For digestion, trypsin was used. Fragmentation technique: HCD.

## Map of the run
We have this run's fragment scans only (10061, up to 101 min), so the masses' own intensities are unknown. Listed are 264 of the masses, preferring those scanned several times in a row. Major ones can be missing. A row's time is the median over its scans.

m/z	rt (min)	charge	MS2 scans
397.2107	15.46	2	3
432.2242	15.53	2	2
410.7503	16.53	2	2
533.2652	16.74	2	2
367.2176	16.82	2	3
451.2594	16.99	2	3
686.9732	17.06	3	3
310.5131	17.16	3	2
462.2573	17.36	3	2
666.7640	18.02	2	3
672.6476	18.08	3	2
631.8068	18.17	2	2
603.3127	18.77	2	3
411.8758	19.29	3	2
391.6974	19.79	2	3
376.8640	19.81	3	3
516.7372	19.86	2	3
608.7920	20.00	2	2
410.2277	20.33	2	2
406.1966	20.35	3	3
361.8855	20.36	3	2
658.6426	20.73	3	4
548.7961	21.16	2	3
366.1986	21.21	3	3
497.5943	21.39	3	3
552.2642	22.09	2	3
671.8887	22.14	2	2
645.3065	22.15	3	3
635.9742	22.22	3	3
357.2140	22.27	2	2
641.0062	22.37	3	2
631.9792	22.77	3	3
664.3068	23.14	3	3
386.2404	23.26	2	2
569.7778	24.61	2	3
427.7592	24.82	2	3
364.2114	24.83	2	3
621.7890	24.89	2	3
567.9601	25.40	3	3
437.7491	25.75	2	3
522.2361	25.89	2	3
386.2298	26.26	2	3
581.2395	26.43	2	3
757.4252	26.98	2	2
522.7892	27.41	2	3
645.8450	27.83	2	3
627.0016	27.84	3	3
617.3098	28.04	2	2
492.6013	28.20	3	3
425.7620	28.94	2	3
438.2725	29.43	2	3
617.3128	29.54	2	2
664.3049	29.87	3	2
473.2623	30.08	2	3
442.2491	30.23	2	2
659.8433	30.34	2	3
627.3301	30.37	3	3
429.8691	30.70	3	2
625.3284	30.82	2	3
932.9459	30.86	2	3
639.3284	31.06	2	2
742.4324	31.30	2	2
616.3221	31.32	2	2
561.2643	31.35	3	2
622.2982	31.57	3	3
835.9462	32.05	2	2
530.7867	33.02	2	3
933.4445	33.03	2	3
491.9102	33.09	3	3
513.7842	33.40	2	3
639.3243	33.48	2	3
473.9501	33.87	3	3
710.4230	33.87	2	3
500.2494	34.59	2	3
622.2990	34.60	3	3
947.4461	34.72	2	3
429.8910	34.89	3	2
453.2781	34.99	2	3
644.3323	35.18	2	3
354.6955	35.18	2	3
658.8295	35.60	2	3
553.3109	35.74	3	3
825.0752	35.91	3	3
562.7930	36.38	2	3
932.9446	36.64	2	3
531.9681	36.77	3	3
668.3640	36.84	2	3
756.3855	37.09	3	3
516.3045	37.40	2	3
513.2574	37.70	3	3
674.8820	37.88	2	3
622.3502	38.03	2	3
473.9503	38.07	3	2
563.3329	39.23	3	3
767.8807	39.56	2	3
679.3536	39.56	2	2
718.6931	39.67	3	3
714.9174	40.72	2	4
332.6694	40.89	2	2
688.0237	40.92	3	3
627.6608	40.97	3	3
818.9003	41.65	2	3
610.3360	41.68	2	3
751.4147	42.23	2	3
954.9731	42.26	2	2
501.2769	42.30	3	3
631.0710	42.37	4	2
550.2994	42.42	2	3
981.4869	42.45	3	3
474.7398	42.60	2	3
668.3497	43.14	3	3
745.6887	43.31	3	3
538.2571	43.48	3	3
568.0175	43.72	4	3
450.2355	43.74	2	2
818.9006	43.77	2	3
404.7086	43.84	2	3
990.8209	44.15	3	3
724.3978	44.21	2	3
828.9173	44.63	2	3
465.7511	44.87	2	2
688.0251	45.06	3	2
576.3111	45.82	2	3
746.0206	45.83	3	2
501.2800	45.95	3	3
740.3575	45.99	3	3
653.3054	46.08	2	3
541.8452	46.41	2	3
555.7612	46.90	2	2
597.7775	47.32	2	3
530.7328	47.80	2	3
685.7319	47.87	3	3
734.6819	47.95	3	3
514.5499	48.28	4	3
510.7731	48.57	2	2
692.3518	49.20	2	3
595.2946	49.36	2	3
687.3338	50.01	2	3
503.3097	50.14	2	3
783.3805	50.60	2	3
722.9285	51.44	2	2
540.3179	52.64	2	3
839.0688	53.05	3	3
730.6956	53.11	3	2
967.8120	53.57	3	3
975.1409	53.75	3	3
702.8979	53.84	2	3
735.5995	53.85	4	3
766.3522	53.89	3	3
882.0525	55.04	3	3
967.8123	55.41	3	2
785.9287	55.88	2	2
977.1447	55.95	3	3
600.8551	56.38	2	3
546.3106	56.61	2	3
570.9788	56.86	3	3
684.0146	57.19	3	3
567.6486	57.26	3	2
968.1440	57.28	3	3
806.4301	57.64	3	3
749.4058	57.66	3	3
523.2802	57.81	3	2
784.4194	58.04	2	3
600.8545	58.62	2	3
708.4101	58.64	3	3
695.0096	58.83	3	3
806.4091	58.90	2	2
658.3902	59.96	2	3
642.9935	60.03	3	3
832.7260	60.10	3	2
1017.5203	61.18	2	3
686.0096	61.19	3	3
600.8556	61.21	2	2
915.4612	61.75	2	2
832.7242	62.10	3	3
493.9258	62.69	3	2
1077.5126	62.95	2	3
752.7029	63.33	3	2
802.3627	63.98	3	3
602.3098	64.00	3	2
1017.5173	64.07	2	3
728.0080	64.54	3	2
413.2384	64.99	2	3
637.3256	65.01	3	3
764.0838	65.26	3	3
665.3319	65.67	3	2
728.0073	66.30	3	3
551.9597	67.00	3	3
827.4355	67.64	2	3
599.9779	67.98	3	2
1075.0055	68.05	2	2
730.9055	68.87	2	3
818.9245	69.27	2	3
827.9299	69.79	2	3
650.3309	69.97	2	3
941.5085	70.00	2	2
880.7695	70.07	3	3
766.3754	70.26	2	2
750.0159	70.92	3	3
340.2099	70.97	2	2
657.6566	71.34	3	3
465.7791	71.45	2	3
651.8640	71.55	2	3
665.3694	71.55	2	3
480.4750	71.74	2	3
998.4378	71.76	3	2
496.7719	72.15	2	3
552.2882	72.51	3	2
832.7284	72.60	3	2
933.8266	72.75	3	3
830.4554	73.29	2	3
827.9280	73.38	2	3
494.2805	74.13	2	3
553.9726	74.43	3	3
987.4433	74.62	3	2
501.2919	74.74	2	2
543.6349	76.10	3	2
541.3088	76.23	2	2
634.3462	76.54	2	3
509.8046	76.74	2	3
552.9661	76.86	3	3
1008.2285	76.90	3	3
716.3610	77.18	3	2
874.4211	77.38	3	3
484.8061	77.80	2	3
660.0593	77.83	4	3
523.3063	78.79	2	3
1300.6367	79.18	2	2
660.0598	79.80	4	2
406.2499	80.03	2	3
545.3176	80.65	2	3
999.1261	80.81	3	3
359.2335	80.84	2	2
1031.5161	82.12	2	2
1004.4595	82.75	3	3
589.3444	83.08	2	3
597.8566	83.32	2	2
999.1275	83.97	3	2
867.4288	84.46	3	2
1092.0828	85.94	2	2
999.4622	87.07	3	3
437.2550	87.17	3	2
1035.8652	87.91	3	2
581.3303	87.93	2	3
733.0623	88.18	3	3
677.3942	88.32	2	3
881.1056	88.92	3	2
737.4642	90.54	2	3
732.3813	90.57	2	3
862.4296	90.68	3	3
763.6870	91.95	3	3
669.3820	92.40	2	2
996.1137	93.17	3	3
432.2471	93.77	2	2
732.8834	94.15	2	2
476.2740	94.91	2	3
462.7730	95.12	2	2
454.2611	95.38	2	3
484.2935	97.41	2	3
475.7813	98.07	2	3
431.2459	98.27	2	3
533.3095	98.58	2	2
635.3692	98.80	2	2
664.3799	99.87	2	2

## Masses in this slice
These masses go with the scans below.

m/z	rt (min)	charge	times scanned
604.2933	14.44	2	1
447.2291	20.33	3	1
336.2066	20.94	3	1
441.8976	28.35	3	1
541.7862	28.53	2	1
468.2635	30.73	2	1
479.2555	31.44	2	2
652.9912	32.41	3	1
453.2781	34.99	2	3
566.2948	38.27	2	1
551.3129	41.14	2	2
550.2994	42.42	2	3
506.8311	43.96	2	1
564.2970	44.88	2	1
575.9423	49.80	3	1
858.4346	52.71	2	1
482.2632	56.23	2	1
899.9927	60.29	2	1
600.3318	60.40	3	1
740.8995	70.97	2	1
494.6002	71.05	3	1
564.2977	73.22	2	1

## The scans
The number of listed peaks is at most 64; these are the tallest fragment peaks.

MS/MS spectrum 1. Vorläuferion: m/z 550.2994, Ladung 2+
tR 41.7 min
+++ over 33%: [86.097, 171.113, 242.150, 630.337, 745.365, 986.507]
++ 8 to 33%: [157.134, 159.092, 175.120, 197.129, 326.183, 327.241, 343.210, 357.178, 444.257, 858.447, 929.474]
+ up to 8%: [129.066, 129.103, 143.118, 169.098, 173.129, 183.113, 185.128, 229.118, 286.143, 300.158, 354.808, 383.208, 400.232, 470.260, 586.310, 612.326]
Peak identities:
m/z 86.097: immonium L/I
m/z 171.113: b2
m/z 630.337: y5
m/z 745.365: y6
m/z 242.150: b3
m/z 986.507: y9
m/z 343.210: y3
m/z 444.257: y4
m/z 326.183: y3-NH3
m/z 858.447: y7
m/z 175.120: y1
m/z 157.134: int. AL-CO
m/z 357.178: int. GALD
m/z 159.092: immonium W
m/z 143.118: a2
m/z 185.128: int. AL
m/z 229.118: int. LD
m/z 612.326: y5-H2O
m/z 129.066: int. GA
m/z 470.260: b5
m/z 300.158: int. ALD
m/z 169.098: int. PA
Likeliest peptide: IGALDWTPAR
How sure: confident, 99%

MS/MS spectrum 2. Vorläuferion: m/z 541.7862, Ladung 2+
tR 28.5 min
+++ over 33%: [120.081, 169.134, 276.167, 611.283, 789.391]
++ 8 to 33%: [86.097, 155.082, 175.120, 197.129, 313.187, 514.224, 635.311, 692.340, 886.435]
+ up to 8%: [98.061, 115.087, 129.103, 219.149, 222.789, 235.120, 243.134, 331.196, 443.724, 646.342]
Peak identities:
m/z 276.167: y2
m/z 169.134: a2
m/z 789.391: y7
m/z 611.283: int. PPGPFD
m/z 120.081: immonium F
m/z 692.340: y6
m/z 197.129: b2
m/z 175.120: y1
m/z 886.435: y8
m/z 155.082: int. PG
m/z 635.311: y5
m/z 443.724: y8^2
Likeliest peptide: PVPPGPFDTR
How sure: confident, 99%

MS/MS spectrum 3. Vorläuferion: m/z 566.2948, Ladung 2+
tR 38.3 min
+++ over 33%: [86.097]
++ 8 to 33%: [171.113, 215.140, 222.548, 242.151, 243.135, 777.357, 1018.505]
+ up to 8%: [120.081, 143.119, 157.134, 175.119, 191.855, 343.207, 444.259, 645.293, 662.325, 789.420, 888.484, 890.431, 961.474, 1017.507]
Compared with scan 1, this peptide measures about 31.99 Da heavier. Shared peaks include that scan's b2, b3, y1, y3 and y4. Moved by the same mass: scan 1's y5 to 662.325, y6 to 777.357, y7 to 890.431, y9 to 1018.505.
Peak identities:
m/z 86.097: immonium L/I
m/z 171.113: b2
m/z 777.357: y6
m/z 1018.505: y9
m/z 242.151: b3
m/z 662.325: y5
m/z 175.119: y1
m/z 645.293: y5-NH3
m/z 343.207: y3
m/z 961.474: y8
m/z 890.431: y7
m/z 143.119: a2
m/z 444.259: y4
Likeliest peptide: IGALDW(+31.99)TPAR
How sure: fairly confident, 90%

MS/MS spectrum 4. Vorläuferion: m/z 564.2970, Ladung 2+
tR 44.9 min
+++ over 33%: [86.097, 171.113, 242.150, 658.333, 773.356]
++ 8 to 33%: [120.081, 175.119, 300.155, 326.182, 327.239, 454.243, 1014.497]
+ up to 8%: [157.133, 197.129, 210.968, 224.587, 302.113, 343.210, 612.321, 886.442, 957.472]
Against scan 1, this peptide measures about 28.00 Da heavier. The peaks in common include that scan's b2, b3, y1 and y3. Shifted by that mass: scan 1's y5 to 658.333, y6 to 773.356, y7 to 886.442, y9 to 1014.497.
Peak identities:
m/z 86.097: immonium L/I
m/z 171.113: b2
m/z 242.150: b3
m/z 658.333: y5
m/z 773.356: y6
m/z 1014.497: y9
m/z 326.182: y3-NH3
m/z 454.243: y4-H2O
m/z 175.119: y1
m/z 300.155: int. ALD
m/z 957.472: y8
m/z 886.442: y7
m/z 343.210: y3
m/z 302.113: int. DW
Likeliest peptide: IGALDWT(+27.99)PAR
How sure: fairly confident, 90%

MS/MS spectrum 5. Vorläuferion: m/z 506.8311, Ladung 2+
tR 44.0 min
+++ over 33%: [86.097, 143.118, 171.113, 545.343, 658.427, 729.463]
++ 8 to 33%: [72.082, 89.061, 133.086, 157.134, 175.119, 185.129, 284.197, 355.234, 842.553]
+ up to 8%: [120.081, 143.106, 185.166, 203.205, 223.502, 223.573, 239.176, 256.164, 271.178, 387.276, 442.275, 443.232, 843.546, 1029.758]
Peak identities:
m/z 86.097: immonium L/I
m/z 545.343: y5
m/z 143.118: a2
m/z 658.427: y6
m/z 729.463: y7
m/z 171.113: b2
m/z 842.553: y8
m/z 284.197: b3
m/z 72.082: immonium V
m/z 185.129: int. IA
m/z 355.234: b4
m/z 157.134: int. IA-CO
m/z 175.119: y1
m/z 271.178: y2-NH3
m/z 387.276: y3
Likeliest peptide: AVIALGTVIR
How sure: confident, 99%

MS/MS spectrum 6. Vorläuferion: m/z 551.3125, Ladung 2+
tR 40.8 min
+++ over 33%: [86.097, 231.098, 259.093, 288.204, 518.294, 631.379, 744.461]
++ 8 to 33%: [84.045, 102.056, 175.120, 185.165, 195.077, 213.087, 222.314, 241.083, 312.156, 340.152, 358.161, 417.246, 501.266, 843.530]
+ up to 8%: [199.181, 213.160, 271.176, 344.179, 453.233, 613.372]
Peak identities:
m/z 631.379: y5
m/z 86.097: immonium L/I
m/z 518.294: y4
m/z 259.093: b2
m/z 744.461: y6
m/z 288.204: y2
m/z 231.098: a2
m/z 340.152: b3-H2O
m/z 241.083: b2-H2O
m/z 843.530: y7
m/z 175.120: y1
m/z 358.161: b3
m/z 84.045: immonium E-H2O
m/z 185.165: int. VL-CO
m/z 417.246: y3
m/z 102.056: a1
m/z 501.266: y4-NH3
m/z 213.160: int. VL
m/z 271.176: y2-NH3
m/z 613.372: y5-H2O
m/z 453.233: b4-H2O
m/z 344.179: int. LTQ(+0.98)
Likeliest peptide: EEVLLTQ(+0.98)IR
How sure: confident, 99%

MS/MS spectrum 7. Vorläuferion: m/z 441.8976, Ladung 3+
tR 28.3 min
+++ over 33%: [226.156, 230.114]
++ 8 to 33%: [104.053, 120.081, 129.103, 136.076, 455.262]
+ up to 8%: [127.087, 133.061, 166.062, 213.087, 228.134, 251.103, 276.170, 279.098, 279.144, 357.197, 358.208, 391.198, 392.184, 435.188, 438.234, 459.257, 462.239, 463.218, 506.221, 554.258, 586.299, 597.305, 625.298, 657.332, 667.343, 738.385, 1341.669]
Peak identities:
m/z 230.114: y2
m/z 226.156: int. PK
m/z 455.262: y4
m/z 104.053: immonium M
m/z 136.076: immonium Y
m/z 120.081: immonium F
m/z 358.208: y3
m/z 279.098: int. DY
m/z 586.299: y5
m/z 392.184: int. DYI
m/z 251.103: int. DY-CO
m/z 391.198: b3
m/z 133.061: y1
m/z 213.087: y2-NH3
m/z 276.170: b2
m/z 554.258: b4
m/z 738.385: b6
m/z 438.234: y4-NH3
m/z 228.134: y4^2
m/z 667.343: b5
m/z 463.218: int. DYIA
m/z 657.332: y6
m/z 357.197: int. MPK
Likeliest peptide: FKDYIAMPKPN
How sure: confident, 99%

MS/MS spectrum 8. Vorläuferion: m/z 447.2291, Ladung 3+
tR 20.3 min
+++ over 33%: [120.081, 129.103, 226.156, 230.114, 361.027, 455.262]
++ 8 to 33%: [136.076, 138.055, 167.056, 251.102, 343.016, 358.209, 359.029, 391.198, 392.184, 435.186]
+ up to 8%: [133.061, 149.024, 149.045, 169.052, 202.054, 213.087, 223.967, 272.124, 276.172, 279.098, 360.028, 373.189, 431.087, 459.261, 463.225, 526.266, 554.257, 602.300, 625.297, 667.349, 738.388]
Against scan 7, this peptide measures about 15.99 Da heavier. Recurring here: that scan's b3, b4, b5, b6, y1, y2, y3 and y4. Shifted by that mass: that scan's y5 to 602.300.
Peak identities:
m/z 230.114: y2
m/z 226.156: int. PK
m/z 120.081: immonium F
m/z 455.262: y4
m/z 136.076: immonium Y
m/z 251.102: int. DY-CO
m/z 391.198: b3
m/z 392.184: int. DYI
m/z 358.209: y3
m/z 602.300: y5
m/z 279.098: int. DY
m/z 213.087: y2-NH3
m/z 133.061: y1
m/z 667.349: b5
m/z 738.388: b6
m/z 554.257: b4
m/z 373.189: b3-H2O
m/z 276.172: b2
m/z 526.266: a4
Likeliest peptide: FKDYIAM(+15.99)PKPN
How sure: confident, 99%

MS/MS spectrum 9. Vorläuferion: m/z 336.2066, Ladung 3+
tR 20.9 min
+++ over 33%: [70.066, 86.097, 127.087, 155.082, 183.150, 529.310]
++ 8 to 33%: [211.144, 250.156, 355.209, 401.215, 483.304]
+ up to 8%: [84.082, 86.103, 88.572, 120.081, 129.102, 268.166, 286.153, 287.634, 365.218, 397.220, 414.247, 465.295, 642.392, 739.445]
Peak identities:
m/z 70.066: immonium P
m/z 183.150: int. PI-CO
m/z 529.310: y4
m/z 127.087: a2
m/z 155.082: b2
m/z 86.097: immonium L/I
m/z 211.144: int. PI
m/z 250.156: b3-H2O
m/z 129.102: y1-H2O
m/z 286.153: int. T(+27.99)R
m/z 642.392: y5
m/z 268.166: b3
m/z 739.445: y6
m/z 84.082: immonium K-NH3
m/z 365.218: b4
m/z 414.247: y3-H2O
Likeliest peptide: GPIPLPT(+27.99)RK
How sure: fairly confident, 85%

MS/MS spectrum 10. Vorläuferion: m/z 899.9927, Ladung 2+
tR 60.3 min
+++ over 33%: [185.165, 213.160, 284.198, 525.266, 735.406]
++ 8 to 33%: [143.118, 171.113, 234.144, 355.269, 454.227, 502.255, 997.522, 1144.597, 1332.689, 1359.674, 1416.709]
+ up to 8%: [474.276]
Peak identities:
m/z 213.160: b2
m/z 284.198: b3
m/z 735.406: y7
m/z 185.165: a2
m/z 525.266: y5
m/z 997.522: y9
m/z 171.113: int. VA
m/z 1416.709: y13
m/z 454.227: y4
m/z 143.118: int. VA-CO
m/z 234.144: y2
m/z 1144.597: y10
m/z 1359.674: y12
Likeliest peptide: LVAVGNTFVYPIAGYSK
How sure: confident, 99%

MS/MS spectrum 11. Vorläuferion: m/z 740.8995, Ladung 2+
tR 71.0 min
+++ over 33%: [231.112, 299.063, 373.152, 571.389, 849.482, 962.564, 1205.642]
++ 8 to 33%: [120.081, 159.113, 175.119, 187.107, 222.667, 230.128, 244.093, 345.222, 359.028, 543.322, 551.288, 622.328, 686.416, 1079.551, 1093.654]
Peak identities:
m/z 849.482: y7
m/z 1205.642: y10
m/z 571.389: y5
m/z 373.152: b3-NH3
m/z 962.564: y8
m/z 175.119: y1
m/z 244.093: int. NE
m/z 686.416: y6
m/z 120.081: immonium F
m/z 345.222: y3
Likeliest peptide: QFNEIYDLLAVR
How sure: confident, 99%

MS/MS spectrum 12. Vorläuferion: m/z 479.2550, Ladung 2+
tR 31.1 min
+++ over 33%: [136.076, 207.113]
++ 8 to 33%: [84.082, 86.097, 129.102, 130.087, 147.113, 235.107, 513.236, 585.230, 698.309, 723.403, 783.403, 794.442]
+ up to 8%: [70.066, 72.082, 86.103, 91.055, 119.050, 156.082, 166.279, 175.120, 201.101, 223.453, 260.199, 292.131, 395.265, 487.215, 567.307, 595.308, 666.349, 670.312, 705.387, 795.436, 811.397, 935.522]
Peak identities:
m/z 136.076: immonium Y
m/z 207.113: a2
m/z 86.097: immonium L/I
m/z 130.087: y1-NH3
m/z 723.403: y7
m/z 84.082: immonium K-NH3
m/z 147.113: y1
m/z 585.230: b6
m/z 129.102: y1-H2O
m/z 794.442: y8
m/z 235.107: b2
m/z 783.403: a8
m/z 698.309: b7
m/z 292.131: b3
m/z 260.199: y2
m/z 72.082: immonium V
m/z 567.307: y5
m/z 811.397: b8
m/z 705.387: y7-H2O
Likeliest peptide: YAGVGDIIK plus a sodium ion in place of a proton (+21.982 Da), site not determined
How sure: fairly confident, 90%

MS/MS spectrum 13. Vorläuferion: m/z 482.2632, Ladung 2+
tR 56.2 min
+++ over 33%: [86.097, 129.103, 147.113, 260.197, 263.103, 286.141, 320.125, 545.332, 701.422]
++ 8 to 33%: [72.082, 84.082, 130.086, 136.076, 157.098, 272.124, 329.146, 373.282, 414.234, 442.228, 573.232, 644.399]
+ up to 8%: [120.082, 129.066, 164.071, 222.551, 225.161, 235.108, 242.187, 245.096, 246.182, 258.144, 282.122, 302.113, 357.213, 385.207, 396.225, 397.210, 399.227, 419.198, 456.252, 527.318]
Peak identities:
m/z 263.103: b2
m/z 320.125: b3
m/z 545.332: y5
m/z 86.097: immonium L/I
m/z 147.113: y1
m/z 129.103: y1-H2O
m/z 260.197: y2
m/z 286.141: int. GDI
m/z 701.422: y7
m/z 72.082: immonium V
m/z 136.076: immonium Y
m/z 130.086: y1-NH3
m/z 373.282: y3
m/z 573.232: b6-H2O
m/z 329.146: int. GVGD
m/z 84.082: immonium K-NH3
m/z 157.098: int. GV
m/z 272.124: int. VGD
m/z 644.399: y6
m/z 235.108: a2
m/z 302.113: b3-H2O
m/z 164.071: a1
m/z 385.207: int. VGDI
m/z 527.318: y5-H2O
m/z 399.227: int. GDII
m/z 129.066: int. AG
m/z 242.187: y2-H2O
Likeliest peptide: (+27.99)-YAGVGDIIK
How sure: leaning, 80%

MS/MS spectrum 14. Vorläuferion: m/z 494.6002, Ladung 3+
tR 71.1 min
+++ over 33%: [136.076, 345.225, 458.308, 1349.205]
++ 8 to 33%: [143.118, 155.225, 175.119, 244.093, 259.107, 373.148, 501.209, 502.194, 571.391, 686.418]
Peak identities:
m/z 136.076: immonium Y
m/z 345.225: y3
m/z 458.308: y4
m/z 175.119: y1
m/z 244.093: int. NE
m/z 686.418: y6
m/z 571.391: y5
m/z 501.209: b4-H2O
m/z 259.107: b2-NH3
m/z 502.194: b4-NH3
m/z 373.148: b3-NH3
Likeliest peptide: QFNEIYDLLAVR selected as M+1
How sure: fairly confident, 90%

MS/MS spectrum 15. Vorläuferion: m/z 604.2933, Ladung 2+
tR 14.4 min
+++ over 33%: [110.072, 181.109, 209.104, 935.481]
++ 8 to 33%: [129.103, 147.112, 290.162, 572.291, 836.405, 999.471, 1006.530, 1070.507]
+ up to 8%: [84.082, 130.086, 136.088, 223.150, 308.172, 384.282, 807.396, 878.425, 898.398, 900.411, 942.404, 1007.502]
Peak identities:
m/z 110.072: immonium H
m/z 209.104: b2
m/z 181.109: a2
m/z 935.481: y9-CH4SO
m/z 999.471: y9
m/z 290.162: b3-H2O
m/z 1070.507: y10
m/z 572.291: parent-CH4SO^2
m/z 129.103: y1-H2O
m/z 147.112: y1
m/z 308.172: b3
m/z 900.411: y8
m/z 84.082: immonium K-NH3
m/z 130.086: y1-NH3
m/z 898.398: b9-CH4SO
Likeliest peptide: HAVTEASPM(+15.99)VK plus a sodium ion in place of a proton (+21.982 Da), site not determined
How sure: tentative, 40%

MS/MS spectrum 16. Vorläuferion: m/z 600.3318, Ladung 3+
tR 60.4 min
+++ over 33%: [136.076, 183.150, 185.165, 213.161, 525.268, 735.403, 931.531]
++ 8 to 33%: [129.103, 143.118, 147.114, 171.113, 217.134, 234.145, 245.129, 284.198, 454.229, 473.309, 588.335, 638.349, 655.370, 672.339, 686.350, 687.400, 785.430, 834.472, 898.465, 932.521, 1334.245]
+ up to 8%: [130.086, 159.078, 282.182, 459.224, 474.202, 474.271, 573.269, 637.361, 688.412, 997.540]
The same neutral mass as scan 10, at another charge and at about the same time. The peaks in common include that scan's b2, b3, y2, y4, y5, y7 and y9.
Peak identities:
m/z 136.076: immonium Y
m/z 735.403: y7
m/z 525.268: y5
m/z 185.165: a2
m/z 213.161: b2
m/z 898.465: y8
m/z 638.349: y6
m/z 234.145: y2
m/z 171.113: int. VA
m/z 454.229: y4
m/z 129.103: y1-H2O
m/z 284.198: b3
m/z 143.118: int. VA-CO
m/z 655.370: b7
m/z 147.114: y1
m/z 785.430: b8-NH3
m/z 282.182: int. PIA
m/z 997.540: y9
m/z 637.361: b7-H2O
m/z 130.086: y1-NH3
Likeliest peptide: LVAVGNTFVYPIAGYSK
How sure: confident, 99%

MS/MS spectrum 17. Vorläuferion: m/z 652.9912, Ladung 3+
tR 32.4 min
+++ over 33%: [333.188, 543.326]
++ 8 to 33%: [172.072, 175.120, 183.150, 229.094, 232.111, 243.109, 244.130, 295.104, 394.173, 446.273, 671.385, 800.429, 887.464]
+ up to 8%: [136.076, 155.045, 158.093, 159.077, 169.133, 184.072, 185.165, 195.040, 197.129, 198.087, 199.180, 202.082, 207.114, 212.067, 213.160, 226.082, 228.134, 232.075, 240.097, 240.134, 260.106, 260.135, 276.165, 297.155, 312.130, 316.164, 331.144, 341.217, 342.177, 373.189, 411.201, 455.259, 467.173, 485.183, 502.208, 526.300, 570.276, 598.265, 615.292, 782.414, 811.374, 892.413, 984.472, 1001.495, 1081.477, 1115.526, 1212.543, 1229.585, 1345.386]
Peak identities:
m/z 543.326: y5
m/z 333.188: y3
m/z 671.385: y6
m/z 172.072: b2
m/z 887.464: y8
m/z 243.109: b3
m/z 800.429: y7
m/z 175.120: y1
m/z 229.094: int. NN
m/z 446.273: y4
m/z 232.111: int. C(+57.02)V-CO
m/z 526.300: y5-NH3
m/z 155.045: b2-NH3
m/z 260.106: int. C(+57.02)V
m/z 232.075: int. AC(+57.02)
m/z 1001.495: y9
m/z 615.292: b6
m/z 502.208: b5
m/z 984.472: y9-NH3
m/z 331.144: int. AC(+57.02)V
m/z 213.160: int. VI
m/z 598.265: b6-NH3
m/z 184.072: int. NS-H2O
m/z 228.134: int. LN
m/z 373.189: int. C(+57.02)VI
m/z 316.164: y3-NH3
m/z 485.183: b5-NH3
m/z 1229.585: y11
m/z 185.165: int. VI-CO
m/z 342.177: int. LNN
m/z 158.093: y1-NH3
m/z 276.165: y2
m/z 202.082: int. NS
m/z 782.414: y7-H2O
m/z 455.259: int. ILNN
m/z 341.217: int. ILN
m/z 226.082: b3-NH3
m/z 159.077: int. GT
Likeliest peptide: GNAC(+57.02)VILNNNSEQPIGTR
How sure: confident, 98%

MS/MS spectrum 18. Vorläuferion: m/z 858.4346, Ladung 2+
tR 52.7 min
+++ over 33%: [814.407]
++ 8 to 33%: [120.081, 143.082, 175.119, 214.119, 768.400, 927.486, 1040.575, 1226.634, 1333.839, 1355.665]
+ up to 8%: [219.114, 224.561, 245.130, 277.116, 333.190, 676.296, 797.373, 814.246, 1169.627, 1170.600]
Peak identities:
m/z 814.407: y7
m/z 214.119: b3
m/z 1226.634: y11
m/z 927.486: y8
m/z 1040.575: y9
m/z 175.119: y1
m/z 120.081: immonium F
m/z 143.082: b2
m/z 219.114: int. AF
m/z 277.116: int. FE
m/z 1169.627: y10
m/z 676.296: b7
m/z 797.373: y7-NH3
Likeliest peptide: AAAFEGELIPAS(+27.99)QIDR
How sure: leaning, 80%

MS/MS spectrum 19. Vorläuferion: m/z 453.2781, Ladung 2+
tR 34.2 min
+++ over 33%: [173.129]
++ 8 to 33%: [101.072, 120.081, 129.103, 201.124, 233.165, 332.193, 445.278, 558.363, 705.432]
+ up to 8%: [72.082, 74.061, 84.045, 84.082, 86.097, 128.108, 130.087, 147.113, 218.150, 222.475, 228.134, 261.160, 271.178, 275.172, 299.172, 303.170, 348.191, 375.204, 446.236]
Peak identities:
m/z 173.129: a2
m/z 332.193: y4
m/z 445.278: y5
m/z 705.432: y7
m/z 201.124: b2
m/z 120.081: immonium F
m/z 233.165: int. FL-CO
m/z 129.103: y1-H2O
m/z 558.363: y6
m/z 86.097: immonium L/I
m/z 72.082: immonium V
m/z 261.160: int. FL
m/z 147.113: y1
m/z 275.172: y3
m/z 74.061: a1
m/z 218.150: y2
m/z 299.172: int. IGGA
m/z 130.087: y1-NH3
m/z 84.082: immonium K-NH3
m/z 228.134: int. IGG
m/z 348.191: b3
Likeliest peptide: TVFLIGGAK
How sure: confident, 99%

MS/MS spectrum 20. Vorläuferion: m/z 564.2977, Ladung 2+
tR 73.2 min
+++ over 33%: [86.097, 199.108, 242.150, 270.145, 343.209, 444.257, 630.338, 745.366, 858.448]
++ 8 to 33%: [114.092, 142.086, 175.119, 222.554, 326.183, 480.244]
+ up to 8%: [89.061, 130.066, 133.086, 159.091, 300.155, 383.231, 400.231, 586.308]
Relative to scan 1, this peptide measures about 28.00 Da heavier. Shared peaks include scan 1's y1, y3, y4, y5, y6 and y7. Moved by the same mass: that scan's b2 to 199.108, b3 to 270.145.
Peak identities:
m/z 270.145: b3
m/z 199.108: b2
m/z 630.338: y5
m/z 745.366: y6
m/z 343.209: y3
m/z 242.150: a3
m/z 444.257: y4
m/z 86.097: immonium L/I
m/z 858.448: y7
m/z 175.119: y1
m/z 326.183: y3-NH3
m/z 480.244: b5-H2O
m/z 114.092: a1
m/z 142.086: b1
m/z 300.155: int. ALD
m/z 159.091: immonium W
m/z 383.231: b4
Likeliest peptide: (+27.99)-IGALDWTPAR
How sure: fairly confident, 90%

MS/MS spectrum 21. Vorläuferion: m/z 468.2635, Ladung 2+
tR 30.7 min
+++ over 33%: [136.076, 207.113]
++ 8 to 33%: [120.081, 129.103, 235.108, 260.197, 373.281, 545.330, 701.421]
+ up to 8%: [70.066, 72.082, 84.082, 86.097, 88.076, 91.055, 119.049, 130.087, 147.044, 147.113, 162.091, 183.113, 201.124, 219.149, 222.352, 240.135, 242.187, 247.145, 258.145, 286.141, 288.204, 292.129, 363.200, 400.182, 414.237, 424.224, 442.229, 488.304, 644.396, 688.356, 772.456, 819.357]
Compared with scan 12, the neutral mass is about 21.98 Da lighter. Recurring here: that scan's b2, b3, y1 and y2. Shifted by that mass: that scan's y5 to 545.330, y7 to 701.421, y8 to 772.456.
Peak identities:
m/z 136.076: immonium Y
m/z 207.113: a2
m/z 260.197: y2
m/z 235.108: b2
m/z 701.421: y7
m/z 373.281: y3
m/z 129.103: y1-H2O
m/z 545.330: y5
m/z 147.113: y1
m/z 86.097: immonium L/I
m/z 292.129: b3
m/z 772.456: y8
m/z 72.082: immonium V
m/z 286.141: int. GDI
m/z 130.087: y1-NH3
m/z 488.304: y4
m/z 84.082: immonium K-NH3
m/z 644.396: y6
m/z 242.187: y2-H2O
Likeliest peptide: YAGVGDIIK
How sure: confident, 99%

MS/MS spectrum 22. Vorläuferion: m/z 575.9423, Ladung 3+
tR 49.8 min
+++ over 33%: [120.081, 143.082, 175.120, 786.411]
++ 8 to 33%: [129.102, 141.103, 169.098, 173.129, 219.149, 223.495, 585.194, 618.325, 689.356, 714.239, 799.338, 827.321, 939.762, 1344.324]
Peak identities:
m/z 175.120: y1
m/z 786.411: y7
m/z 120.081: immonium F
m/z 143.082: b2
m/z 827.321: b8
m/z 689.356: y6
m/z 714.239: b7
m/z 618.325: y5
m/z 169.098: int. PA
m/z 585.194: b6
m/z 141.103: int. PA-CO
Likeliest peptide: AAAFEGELIPASQIDR, carrying a calcium ion in place of two protons (+37.947 Da) at an undetermined site
How sure: fairly confident, 90%

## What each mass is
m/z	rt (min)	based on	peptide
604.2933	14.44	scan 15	HAVTEASPM(+15.99)VK with a sodium ion in place of a proton (+21.982 Da); the site is not settled (only a guess)
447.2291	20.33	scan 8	FKDYIAM(+15.99)PKPN
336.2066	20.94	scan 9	GPIPLPT(+27.99)RK
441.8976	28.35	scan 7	FKDYIAMPKPN
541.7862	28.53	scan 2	PVPPGPFDTR
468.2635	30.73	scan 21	YAGVGDIIK
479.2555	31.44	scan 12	YAGVGDIIK, carrying a sodium ion in place of a proton (+21.982 Da) at an undetermined site
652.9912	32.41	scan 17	GNAC(+57.02)VILNNNSEQPIGTR
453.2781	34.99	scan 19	TVFLIGGAK
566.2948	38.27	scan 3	IGALDW(+31.99)TPAR
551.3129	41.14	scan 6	EEVLLTQ(+0.98)IR
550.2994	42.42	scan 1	IGALDWTPAR
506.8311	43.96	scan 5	AVIALGTVIR
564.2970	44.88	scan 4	IGALDWT(+27.99)PAR
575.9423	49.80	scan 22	AAAFEGELIPASQIDR, carrying a calcium ion in place of two protons (+37.947 Da) at an undetermined site
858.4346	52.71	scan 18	AAAFEGELIPAS(+27.99)QIDR (uncertain)
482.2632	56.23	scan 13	(+27.99)-YAGVGDIIK (uncertain)
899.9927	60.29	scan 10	LVAVGNTFVYPIAGYSK
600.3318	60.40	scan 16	LVAVGNTFVYPIAGYSK
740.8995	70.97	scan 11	QFNEIYDLLAVR
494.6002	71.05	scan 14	QFNEIYDLLAVR selected as M+1
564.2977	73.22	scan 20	(+27.99)-IGALDWTPAR